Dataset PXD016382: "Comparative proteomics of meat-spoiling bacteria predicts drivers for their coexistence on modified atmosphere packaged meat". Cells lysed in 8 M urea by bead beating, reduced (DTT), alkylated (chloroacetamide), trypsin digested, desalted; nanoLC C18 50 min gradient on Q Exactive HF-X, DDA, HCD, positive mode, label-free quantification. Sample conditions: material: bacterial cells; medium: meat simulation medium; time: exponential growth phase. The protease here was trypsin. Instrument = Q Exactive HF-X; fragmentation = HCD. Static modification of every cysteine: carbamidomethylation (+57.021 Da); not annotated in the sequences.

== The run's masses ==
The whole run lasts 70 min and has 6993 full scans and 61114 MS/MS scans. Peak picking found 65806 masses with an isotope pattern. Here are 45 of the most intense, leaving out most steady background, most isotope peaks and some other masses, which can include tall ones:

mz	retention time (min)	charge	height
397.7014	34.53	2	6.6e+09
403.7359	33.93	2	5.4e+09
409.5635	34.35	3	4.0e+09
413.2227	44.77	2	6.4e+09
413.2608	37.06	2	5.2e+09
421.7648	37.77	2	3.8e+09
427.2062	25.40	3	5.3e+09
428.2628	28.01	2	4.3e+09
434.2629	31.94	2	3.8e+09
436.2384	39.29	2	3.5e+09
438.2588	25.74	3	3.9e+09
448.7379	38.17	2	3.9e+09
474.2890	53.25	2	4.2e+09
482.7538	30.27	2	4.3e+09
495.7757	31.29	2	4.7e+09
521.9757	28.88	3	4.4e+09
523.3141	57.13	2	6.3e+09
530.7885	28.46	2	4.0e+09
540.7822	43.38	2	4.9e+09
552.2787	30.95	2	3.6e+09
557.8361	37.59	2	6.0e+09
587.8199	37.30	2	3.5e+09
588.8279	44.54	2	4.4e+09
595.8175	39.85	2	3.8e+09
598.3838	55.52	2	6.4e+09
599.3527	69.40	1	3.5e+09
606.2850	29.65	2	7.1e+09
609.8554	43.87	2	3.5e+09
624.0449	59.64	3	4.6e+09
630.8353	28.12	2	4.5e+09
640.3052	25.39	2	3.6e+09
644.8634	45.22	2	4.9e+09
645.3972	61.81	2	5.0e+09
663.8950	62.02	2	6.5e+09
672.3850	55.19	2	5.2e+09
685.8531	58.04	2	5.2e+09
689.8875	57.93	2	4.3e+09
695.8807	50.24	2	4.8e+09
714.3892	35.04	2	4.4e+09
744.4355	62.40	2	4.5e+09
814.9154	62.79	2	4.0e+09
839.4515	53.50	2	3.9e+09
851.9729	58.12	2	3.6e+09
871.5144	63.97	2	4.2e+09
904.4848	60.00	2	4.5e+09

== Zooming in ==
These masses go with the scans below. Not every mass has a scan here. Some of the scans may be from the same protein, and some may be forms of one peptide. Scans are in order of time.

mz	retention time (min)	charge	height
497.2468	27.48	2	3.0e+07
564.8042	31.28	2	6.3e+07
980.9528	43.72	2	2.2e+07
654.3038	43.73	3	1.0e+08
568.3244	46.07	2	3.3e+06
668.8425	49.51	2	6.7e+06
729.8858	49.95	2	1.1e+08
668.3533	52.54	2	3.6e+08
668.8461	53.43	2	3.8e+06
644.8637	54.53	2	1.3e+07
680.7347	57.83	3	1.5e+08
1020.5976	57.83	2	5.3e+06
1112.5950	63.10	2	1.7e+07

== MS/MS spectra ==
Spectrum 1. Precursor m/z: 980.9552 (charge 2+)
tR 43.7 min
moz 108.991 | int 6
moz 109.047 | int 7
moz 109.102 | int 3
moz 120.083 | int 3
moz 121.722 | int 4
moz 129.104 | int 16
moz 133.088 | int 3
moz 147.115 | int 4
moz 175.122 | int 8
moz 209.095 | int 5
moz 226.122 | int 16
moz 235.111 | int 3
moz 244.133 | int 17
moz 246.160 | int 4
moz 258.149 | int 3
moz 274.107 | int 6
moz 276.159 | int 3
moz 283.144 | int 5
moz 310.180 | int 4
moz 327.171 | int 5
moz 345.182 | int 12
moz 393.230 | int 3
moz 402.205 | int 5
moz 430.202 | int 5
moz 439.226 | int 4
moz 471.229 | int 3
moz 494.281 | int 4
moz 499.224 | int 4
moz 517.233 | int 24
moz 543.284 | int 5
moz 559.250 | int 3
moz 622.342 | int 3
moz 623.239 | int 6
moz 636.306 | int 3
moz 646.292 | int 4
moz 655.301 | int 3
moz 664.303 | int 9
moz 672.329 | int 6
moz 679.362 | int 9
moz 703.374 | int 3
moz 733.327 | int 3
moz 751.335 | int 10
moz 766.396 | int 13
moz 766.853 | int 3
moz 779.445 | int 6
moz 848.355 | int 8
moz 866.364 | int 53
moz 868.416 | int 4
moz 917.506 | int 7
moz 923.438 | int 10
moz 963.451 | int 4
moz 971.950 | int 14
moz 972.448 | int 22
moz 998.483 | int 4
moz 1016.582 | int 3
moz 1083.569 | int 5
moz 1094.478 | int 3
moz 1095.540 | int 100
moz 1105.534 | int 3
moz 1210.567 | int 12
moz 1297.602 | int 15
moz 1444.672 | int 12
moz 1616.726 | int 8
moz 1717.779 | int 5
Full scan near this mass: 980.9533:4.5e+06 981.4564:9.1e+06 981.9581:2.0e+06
Fragment matches: 1095.540 -> y11, 866.364 -> b8, 517.233 -> b5, 972.448 -> precursor-NH3(2+), 244.133 -> b2, 226.122 -> b2-H2O, 1297.602 -> y13, 971.950 -> precursor-H2O(2+), 766.396 -> y8, 1210.567 -> y12, 1444.672 -> y14, 345.182 -> b3, 751.335 -> b7, 923.438 -> y18(2+), 679.362 -> y7, 664.303 -> b6, 175.122 -> y1, 848.355 -> b8-H2O, 1616.726 -> y16, 274.107 -> internal-TGD, 1717.779 -> y17, 402.205 -> b4, 327.171 -> b3-H2O, 646.292 -> b6-H2O, 246.160 -> y2, 499.224 -> b5-H2O, 494.281 -> y4, 998.483 -> y10, 393.230 -> y3, 235.111 -> internal-FS, 733.327 -> b7-H2O, 622.342 -> y6, 636.306 -> a6, 120.083 -> imm(F)
Putative peptide: DKTGDFSDPMTSGGATFAR
Estimated probability: 0.99

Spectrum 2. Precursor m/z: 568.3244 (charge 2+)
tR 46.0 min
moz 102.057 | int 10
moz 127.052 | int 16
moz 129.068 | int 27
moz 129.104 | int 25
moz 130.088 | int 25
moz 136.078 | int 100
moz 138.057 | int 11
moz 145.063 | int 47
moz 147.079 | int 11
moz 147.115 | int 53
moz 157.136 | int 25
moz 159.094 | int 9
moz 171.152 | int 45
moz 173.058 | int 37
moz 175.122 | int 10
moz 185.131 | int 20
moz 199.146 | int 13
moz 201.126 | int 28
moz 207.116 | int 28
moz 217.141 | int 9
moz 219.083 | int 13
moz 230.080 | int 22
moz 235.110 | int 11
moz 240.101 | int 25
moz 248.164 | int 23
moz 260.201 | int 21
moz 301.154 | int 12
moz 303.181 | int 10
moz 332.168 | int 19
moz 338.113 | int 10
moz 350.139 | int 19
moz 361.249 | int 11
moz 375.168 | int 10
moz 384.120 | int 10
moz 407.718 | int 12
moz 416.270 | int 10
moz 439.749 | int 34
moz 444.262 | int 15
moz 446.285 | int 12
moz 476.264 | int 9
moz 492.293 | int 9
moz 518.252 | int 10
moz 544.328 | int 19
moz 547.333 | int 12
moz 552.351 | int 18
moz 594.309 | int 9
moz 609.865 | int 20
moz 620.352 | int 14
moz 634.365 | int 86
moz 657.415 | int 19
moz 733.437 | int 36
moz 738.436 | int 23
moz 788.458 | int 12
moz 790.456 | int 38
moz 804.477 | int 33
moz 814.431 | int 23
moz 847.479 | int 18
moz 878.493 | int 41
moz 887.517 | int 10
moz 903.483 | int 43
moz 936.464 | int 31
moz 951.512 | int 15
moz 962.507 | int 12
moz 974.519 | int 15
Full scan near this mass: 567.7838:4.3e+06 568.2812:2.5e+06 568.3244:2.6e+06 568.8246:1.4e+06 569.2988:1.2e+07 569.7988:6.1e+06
Fragment matches: 147.115 -> y1, 733.437 -> y6, 804.477 -> y7, 129.104 -> y1-H2O, 157.136 -> a2, 130.088 -> y1-NH3, 248.164 -> y2, 185.131 -> b2, 332.168 -> b3, 444.262 -> y8-CH4SO(2+), 951.512 -> y8, 620.352 -> y5, 361.249 -> y3, 887.517 -> y8-CH4SO, 492.293 -> y4, 476.264 -> y8(2+)
Putative peptide: LAM[Oxidation]ALQMITK
Estimated probability: 0.99

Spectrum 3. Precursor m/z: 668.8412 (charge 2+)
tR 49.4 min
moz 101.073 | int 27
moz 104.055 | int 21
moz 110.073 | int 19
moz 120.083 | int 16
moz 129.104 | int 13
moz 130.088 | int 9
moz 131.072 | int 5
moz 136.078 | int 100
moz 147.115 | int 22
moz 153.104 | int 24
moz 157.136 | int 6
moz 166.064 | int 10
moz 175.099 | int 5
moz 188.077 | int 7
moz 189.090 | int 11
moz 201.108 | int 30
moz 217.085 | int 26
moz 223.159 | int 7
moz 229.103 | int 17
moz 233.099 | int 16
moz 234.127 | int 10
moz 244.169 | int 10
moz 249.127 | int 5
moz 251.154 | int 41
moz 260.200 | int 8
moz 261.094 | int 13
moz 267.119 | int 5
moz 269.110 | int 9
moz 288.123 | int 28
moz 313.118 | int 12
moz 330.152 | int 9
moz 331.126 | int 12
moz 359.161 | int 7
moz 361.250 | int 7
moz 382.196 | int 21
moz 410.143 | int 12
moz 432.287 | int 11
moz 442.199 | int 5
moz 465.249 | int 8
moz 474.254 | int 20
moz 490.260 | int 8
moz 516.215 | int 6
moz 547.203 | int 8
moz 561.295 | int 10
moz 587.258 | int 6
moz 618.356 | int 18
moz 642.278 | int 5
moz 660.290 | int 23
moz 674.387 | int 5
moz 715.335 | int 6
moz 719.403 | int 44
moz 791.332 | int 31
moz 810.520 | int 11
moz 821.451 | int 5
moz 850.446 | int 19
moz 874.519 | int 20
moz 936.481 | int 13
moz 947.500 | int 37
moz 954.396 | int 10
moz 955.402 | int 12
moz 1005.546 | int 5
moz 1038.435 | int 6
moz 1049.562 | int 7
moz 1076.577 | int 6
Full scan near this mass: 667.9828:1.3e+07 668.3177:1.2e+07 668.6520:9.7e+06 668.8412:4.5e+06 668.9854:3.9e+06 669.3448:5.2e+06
Fragment matches: 288.123 -> b3, 217.085 -> b2, 147.115 -> y1, 120.083 -> imm(F), 936.481 -> y8, 129.104 -> y1-H2O, 189.090 -> a2, 561.295 -> y5, 130.088 -> y1-NH3, 490.260 -> y4, 1049.562 -> y9, 821.451 -> y7, 674.387 -> y6
Putative peptide: SEAIDFIAN[Deamidated]EVK
Estimated probability: 0.95

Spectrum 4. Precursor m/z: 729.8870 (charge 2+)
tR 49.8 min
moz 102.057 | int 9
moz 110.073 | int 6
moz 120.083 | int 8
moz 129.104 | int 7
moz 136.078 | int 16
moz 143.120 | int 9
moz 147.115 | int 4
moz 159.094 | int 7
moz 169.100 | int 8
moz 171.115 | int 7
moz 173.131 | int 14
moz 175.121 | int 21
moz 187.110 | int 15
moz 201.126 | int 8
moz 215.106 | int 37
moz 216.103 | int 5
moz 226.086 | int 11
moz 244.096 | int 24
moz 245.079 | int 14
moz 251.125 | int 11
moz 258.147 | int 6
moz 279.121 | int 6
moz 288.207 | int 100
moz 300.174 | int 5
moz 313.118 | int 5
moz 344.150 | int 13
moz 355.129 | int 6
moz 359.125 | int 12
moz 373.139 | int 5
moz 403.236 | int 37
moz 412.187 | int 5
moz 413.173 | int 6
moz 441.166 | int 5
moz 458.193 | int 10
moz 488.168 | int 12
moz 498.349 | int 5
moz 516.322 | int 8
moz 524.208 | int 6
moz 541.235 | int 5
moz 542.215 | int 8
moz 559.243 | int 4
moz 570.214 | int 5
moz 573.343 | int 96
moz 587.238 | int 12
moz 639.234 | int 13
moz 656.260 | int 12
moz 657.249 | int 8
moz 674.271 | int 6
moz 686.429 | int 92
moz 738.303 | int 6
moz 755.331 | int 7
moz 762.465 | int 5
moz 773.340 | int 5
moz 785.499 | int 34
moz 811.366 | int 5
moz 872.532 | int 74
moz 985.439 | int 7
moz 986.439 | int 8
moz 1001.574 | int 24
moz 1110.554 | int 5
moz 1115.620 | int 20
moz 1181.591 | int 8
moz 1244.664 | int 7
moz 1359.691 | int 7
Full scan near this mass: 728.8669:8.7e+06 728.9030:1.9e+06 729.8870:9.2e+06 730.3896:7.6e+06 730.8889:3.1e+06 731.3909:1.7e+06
Fragment matches: 288.207 -> y2, 573.343 -> y5, 686.429 -> y6, 872.532 -> y8, 215.106 -> b2, 403.236 -> y3, 785.499 -> y7, 1001.574 -> y9, 244.096 -> internal-EN, 175.121 -> y1, 1115.620 -> y10, 187.110 -> a2, 245.079 -> internal-DE, 344.150 -> b3, 488.168 -> internal-DENE, 359.125 -> internal-DEN, 656.260 -> b6-H2O, 587.238 -> b5, 226.086 -> internal-EN-H2O, 458.193 -> b4, 143.120 -> internal-IG-CO, 102.057 -> imm(E), 657.249 -> b6-NH3, 516.322 -> y4, 171.115 -> internal-IG, 1244.664 -> y11, 755.331 -> b7-H2O, 1359.691 -> y12, 355.129 -> internal-ENE-H2O, 674.271 -> b6, 373.139 -> internal-ENE, 441.166 -> b4-NH3, 570.214 -> b5-NH3, 216.103 -> internal-EN-CO, 773.340 -> b7, 559.243 -> a5
Putative peptide: VDENESVIGIDIR
Estimated probability: 0.99

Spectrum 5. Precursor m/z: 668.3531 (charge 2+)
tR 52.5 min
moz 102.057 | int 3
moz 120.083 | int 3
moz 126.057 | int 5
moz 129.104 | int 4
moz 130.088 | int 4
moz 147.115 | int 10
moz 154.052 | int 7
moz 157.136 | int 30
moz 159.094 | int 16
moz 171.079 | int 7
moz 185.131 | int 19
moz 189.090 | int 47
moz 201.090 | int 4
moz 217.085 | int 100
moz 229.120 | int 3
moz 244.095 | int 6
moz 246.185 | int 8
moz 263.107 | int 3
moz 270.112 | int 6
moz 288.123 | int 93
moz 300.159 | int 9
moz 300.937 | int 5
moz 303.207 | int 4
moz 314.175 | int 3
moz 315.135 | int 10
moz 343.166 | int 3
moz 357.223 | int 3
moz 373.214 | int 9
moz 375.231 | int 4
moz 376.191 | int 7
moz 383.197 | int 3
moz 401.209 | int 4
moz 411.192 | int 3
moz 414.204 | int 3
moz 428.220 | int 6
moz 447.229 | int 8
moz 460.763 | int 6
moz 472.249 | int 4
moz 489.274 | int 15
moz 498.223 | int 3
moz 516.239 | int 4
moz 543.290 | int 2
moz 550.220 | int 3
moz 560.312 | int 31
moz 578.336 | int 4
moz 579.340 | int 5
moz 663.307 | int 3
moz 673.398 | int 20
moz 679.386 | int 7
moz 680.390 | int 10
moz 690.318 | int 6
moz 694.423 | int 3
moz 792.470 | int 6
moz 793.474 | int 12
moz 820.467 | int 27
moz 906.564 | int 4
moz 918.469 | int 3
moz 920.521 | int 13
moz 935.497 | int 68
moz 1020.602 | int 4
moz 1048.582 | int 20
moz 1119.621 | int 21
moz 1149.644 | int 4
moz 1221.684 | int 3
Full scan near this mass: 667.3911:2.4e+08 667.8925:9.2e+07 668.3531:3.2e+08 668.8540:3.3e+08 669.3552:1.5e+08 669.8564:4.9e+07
Compared with scan 3, this peptide measures about 0.98 Da lighter. Recurring here: that scan's b2, b3 and y1. Shifted by that mass: scan 3's y4 to 489.274, y5 to 560.312, y6 to 673.398, y7 to 820.467, y8 to 935.497.
Fragment matches: 217.085 -> b2, 288.123 -> b3, 935.497 -> y8, 189.090 -> a2, 560.312 -> y5, 820.467 -> y7, 1119.621 -> y10, 1048.582 -> y9, 673.398 -> y6, 489.274 -> y4, 147.115 -> y1, 315.135 -> internal-ANE, 300.159 -> internal-AID, 373.214 -> a4, 246.185 -> y2, 447.229 -> internal-AIDF, 376.191 -> internal-IDF, 270.112 -> b3-H2O, 244.095 -> internal-NE, 130.088 -> y1-NH3, 401.209 -> b4, 201.090 -> internal-EA, 516.239 -> b5, 472.249 -> y4-NH3, 129.104 -> y1-H2O, 375.231 -> y3, 263.107 -> internal-DF, 357.223 -> y3-H2O, 229.120 -> internal-ID, 120.083 -> imm(F), 498.223 -> b5-H2O, 414.204 -> internal-ANEV, 343.166 -> internal-NEV, 918.469 -> y8-NH3, 102.057 -> imm(E), 383.197 -> b4-H2O, 663.307 -> b6, 543.290 -> y5-NH3
Putative peptide: SEAIDFIANEVK
Estimated probability: 0.99
Likely interfering peptide: IAENLLTFQGVK/2 at m/z 666.89, with 185.131 -> b2, 303.207 -> y3, 314.175 -> b3, 428.220 -> b4, 578.336 -> y5, 679.386 -> y6, 792.470 -> y7

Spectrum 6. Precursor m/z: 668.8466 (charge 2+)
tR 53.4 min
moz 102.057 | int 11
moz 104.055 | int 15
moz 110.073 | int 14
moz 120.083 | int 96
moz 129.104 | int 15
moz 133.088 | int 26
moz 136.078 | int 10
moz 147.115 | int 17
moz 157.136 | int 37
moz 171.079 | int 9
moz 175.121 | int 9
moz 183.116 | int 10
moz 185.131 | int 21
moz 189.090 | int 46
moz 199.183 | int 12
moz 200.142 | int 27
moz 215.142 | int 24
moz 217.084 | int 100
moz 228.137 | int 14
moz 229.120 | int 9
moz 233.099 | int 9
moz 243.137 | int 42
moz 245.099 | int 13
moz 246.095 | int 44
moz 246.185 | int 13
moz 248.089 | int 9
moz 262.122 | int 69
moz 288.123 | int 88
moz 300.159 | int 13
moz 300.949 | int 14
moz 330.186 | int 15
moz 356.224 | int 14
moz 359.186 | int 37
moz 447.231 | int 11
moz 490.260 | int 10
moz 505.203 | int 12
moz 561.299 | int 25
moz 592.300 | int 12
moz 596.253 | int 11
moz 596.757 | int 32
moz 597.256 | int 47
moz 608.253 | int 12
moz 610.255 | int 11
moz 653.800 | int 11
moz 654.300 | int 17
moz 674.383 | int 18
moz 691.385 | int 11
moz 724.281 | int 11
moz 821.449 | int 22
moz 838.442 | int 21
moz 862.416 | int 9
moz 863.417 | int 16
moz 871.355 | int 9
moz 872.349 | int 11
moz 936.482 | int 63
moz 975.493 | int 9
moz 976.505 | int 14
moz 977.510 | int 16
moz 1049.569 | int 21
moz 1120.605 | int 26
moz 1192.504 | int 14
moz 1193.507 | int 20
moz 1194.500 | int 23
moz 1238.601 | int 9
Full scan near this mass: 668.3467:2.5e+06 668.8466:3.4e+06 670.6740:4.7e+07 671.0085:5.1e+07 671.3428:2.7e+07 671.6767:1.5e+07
The same precursor as scan 3, but 4 min later. Recurring here: scan 3's b3, y1, y4, y5, y6, y7, y8 and y9.
Fragment matches: 217.084 -> b2, 120.083 -> imm(F), 288.123 -> b3, 936.482 -> y8, 189.090 -> a2, 1120.605 -> y10, 561.299 -> y5, 821.449 -> y7, 1049.569 -> y9, 674.383 -> y6, 147.115 -> y1, 129.104 -> y1-H2O, 300.159 -> internal-AID, 246.185 -> y2, 102.057 -> imm(E), 447.231 -> internal-AIDF, 490.260 -> y4
Putative peptide: SEAIDFIAN[Deamidated]EVK
Estimated probability: 0.95

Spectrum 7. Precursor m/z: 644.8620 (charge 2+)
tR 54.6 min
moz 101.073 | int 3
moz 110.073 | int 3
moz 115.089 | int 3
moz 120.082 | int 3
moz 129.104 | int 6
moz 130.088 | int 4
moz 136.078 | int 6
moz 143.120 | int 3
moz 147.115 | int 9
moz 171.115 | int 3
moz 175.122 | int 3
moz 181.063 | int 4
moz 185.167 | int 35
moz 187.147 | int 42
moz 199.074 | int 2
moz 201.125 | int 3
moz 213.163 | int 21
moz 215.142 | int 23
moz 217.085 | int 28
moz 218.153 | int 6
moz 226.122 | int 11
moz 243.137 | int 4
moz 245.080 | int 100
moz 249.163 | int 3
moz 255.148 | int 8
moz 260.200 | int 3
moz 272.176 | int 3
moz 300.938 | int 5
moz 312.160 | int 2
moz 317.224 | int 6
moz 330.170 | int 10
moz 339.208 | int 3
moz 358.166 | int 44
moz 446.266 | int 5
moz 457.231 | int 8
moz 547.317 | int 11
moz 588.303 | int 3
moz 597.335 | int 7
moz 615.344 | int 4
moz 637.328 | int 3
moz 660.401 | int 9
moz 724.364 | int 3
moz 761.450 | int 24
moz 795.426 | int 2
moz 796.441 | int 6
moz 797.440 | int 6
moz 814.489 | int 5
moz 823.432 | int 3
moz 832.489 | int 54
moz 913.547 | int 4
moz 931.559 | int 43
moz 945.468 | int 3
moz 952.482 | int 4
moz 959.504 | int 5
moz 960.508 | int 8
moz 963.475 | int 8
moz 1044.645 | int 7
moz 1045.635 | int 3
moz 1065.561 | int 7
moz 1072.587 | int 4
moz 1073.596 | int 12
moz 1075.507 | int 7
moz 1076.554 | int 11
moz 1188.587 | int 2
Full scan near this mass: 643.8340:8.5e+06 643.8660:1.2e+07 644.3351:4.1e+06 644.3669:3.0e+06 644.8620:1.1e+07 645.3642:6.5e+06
Fragment matches: 245.080 -> b2, 832.489 -> y8, 358.166 -> b3, 931.559 -> y9, 187.147 -> internal-TL-CO, 185.167 -> internal-IV-CO, 217.085 -> a2, 761.450 -> y7, 215.142 -> internal-TL, 213.163 -> internal-IV, 547.317 -> y5, 330.170 -> a3, 147.115 -> y1, 660.401 -> y6, 457.231 -> b4, 1044.645 -> y10, 129.104 -> y1-H2O, 218.153 -> y2, 317.224 -> y3, 446.266 -> y4, 243.137 -> internal-EI, 913.547 -> y9-H2O, 130.088 -> y1-NH3, 143.120 -> internal-VA-CO, 171.115 -> internal-VA, 201.125 -> y2-NH3
Putative peptide: DEIVATLTEVAK
Estimated probability: 0.99

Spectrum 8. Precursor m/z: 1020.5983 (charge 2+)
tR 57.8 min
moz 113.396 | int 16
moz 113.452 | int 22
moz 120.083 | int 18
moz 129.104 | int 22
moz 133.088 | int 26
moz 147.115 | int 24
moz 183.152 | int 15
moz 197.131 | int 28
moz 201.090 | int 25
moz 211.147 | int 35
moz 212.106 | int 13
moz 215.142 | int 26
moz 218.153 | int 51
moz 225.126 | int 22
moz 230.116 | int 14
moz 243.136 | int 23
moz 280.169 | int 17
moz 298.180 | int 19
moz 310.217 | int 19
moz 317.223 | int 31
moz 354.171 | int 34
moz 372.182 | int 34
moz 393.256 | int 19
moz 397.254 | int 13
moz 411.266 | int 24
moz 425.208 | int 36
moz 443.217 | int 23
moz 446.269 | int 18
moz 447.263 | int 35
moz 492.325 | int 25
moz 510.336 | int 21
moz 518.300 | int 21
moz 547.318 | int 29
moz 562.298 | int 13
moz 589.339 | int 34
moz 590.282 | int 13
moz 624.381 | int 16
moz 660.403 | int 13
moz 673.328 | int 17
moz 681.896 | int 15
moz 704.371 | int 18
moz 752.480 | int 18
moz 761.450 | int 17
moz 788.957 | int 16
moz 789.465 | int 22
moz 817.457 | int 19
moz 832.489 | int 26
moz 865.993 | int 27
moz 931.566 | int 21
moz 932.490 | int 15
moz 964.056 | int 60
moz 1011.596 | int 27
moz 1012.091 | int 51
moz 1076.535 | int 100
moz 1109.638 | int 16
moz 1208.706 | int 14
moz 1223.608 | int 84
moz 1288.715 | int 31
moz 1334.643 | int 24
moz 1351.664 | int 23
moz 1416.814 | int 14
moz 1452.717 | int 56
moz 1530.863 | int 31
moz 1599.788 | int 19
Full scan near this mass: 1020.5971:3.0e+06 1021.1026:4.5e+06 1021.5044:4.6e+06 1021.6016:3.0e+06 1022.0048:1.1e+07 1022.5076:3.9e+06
Against scan 7, this peptide measures about 751.47 Da heavier. The peaks in common include that scan's y2, y3, y4, y5, y6, y7, y8 and y9. Moved by the same mass: scan 7's b3 to 1109.638 (b10 here), b4 to 1208.706 (b11 here).
Fragment matches: 964.056 -> y18(2+), 218.153 -> y2, 1012.091 -> precursor-NH3(2+), 211.147 -> b2, 1530.863 -> y14, 317.223 -> y3, 1288.715 -> y12, 547.318 -> y5, 865.993 -> y16(2+), 1011.596 -> precursor-H2O(2+), 832.489 -> y8, 492.325 -> b5-H2O, 147.115 -> y1, 411.266 -> b4, 789.465 -> b15-H2O(2+) iso1, 129.104 -> y1-H2O, 931.566 -> y9, 510.336 -> b5, 298.180 -> internal-PVT, 393.256 -> b4-H2O, 310.217 -> b3, 752.480 -> b7, 446.269 -> y4, 761.450 -> y7, 280.169 -> internal-PVT-H2O, 1109.638 -> b10, 624.381 -> b6, 788.957 -> b15-H2O(2+), 183.152 -> a2, 681.896 -> b13-H2O(2+), 1208.706 -> b11, 1416.814 -> y13, 660.403 -> y6
Putative peptide: IPVTVNKDEIVATLTEVAK
Estimated probability: 0.99
Likely interfering peptide: ELEAFTQFGSDLDAATQAK/2 at m/z 1021.50, with 243.136 -> b2, 372.182 -> b3, 443.217 -> b4, 447.263 -> y4, 518.300 -> y5, 589.339 -> y6, 704.371 -> y7, 817.457 -> y8, 1076.535 -> y11, 1223.608 -> y12, 1351.664 -> y13, 1452.717 -> y14, 1599.788 -> y15

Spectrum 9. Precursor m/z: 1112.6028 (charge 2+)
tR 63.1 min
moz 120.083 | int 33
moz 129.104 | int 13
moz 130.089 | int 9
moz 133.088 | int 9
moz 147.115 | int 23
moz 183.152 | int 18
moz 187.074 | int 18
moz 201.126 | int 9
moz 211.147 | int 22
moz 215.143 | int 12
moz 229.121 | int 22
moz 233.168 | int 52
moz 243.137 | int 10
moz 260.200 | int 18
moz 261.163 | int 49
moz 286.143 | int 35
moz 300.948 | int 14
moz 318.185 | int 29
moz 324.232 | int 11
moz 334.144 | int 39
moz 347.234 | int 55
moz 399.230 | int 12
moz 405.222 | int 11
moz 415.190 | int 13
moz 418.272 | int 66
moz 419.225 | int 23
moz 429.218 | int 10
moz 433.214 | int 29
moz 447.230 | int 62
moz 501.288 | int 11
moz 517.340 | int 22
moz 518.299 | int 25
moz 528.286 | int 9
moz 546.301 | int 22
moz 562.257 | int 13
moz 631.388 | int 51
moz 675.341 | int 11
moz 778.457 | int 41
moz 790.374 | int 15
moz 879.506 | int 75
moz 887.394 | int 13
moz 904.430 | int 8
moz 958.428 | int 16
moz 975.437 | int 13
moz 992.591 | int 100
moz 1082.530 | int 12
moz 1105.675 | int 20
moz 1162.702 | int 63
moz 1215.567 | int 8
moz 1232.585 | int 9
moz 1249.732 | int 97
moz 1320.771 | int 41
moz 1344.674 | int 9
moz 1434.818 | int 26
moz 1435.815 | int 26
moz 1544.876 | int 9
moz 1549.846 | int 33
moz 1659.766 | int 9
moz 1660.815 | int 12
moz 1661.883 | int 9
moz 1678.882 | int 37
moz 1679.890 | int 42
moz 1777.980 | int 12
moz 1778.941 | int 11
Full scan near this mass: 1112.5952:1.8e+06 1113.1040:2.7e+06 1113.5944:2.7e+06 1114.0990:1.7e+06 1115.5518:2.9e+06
Fragment matches: 992.591 -> y9, 1249.732 -> y12, 879.506 -> y8, 418.272 -> y4, 1162.702 -> y11, 447.230 -> b4, 347.234 -> y3, 233.168 -> a2, 631.388 -> y6, 261.163 -> b2, 1679.890 -> y16 iso1, 778.457 -> y7, 1320.771 -> y13, 334.144 -> internal-FGE, 1678.882 -> y16, 286.143 -> internal-GEV, 120.083 -> imm(F), 1549.846 -> y15, 318.185 -> b3, 433.214 -> internal-FGEV, 1435.815 -> y14 iso1, 1434.818 -> y14, 147.115 -> y1, 229.121 -> internal-EV, 517.340 -> y5, 546.301 -> b5, 1105.675 -> y10, 187.074 -> internal-GE, 260.200 -> y2, 958.428 -> b9-NH3, 790.374 -> b7, 129.104 -> y1-H2O, 887.394 -> b8-NH3, 415.190 -> internal-GEVE, 215.143 -> internal-LT, 675.341 -> b6, 429.218 -> b4-H2O, 201.126 -> internal-SL, 528.286 -> b5-H2O, 130.089 -> y1-NH3, 1232.585 -> b12, 1215.567 -> b12-NH3
Putative peptide: LFGEVEDNASGILTFNVASLK
Estimated probability: 0.90

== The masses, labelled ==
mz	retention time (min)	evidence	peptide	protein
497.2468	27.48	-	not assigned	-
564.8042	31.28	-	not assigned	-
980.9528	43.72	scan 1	DKTGDFSDPMTSGGATFAR	Dipeptidase (A0A7Z8G4U7)
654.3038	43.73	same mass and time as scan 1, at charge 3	DKTGDFSDPMTSGGATFAR	Dipeptidase (A0A7Z8G4U7)
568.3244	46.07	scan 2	LAM[Oxidation]ALQMITK	Dipeptidase (A0A7Z8G4U7)
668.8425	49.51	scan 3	SEAIDFIAN[Deamidated]EVK	Dipeptidase (A0A7Z8G4U7)
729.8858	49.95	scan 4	VDENESVIGIDIR	Dipeptidase (A0A7Z8G4U7)
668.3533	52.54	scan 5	SEAIDFIANEVK	Dipeptidase (A0A7Z8G4U7)
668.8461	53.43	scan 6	SEAIDFIAN[Deamidated]EVK	Dipeptidase (A0A7Z8G4U7)
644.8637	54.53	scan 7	DEIVATLTEVAK	Dipeptidase (A0A7Z8G4U7)
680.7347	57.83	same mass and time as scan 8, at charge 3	IPVTVNKDEIVATLTEVAK	Dipeptidase (A0A7Z8G4U7)
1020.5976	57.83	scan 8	IPVTVNKDEIVATLTEVAK	Dipeptidase (A0A7Z8G4U7)
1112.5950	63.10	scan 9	LFGEVEDNASGILTFNVASLK	Dipeptidase (A0A7Z8G4U7)

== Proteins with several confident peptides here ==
- Scans 1, 2, 3, 4, 5, 6, 7, 8 and 9: 7 peptides of Dipeptidase (CKN69_10985, A0A7Z8G4U7). These scans cover residues 265-286, 294-346 and 379-397 of its 445 residues.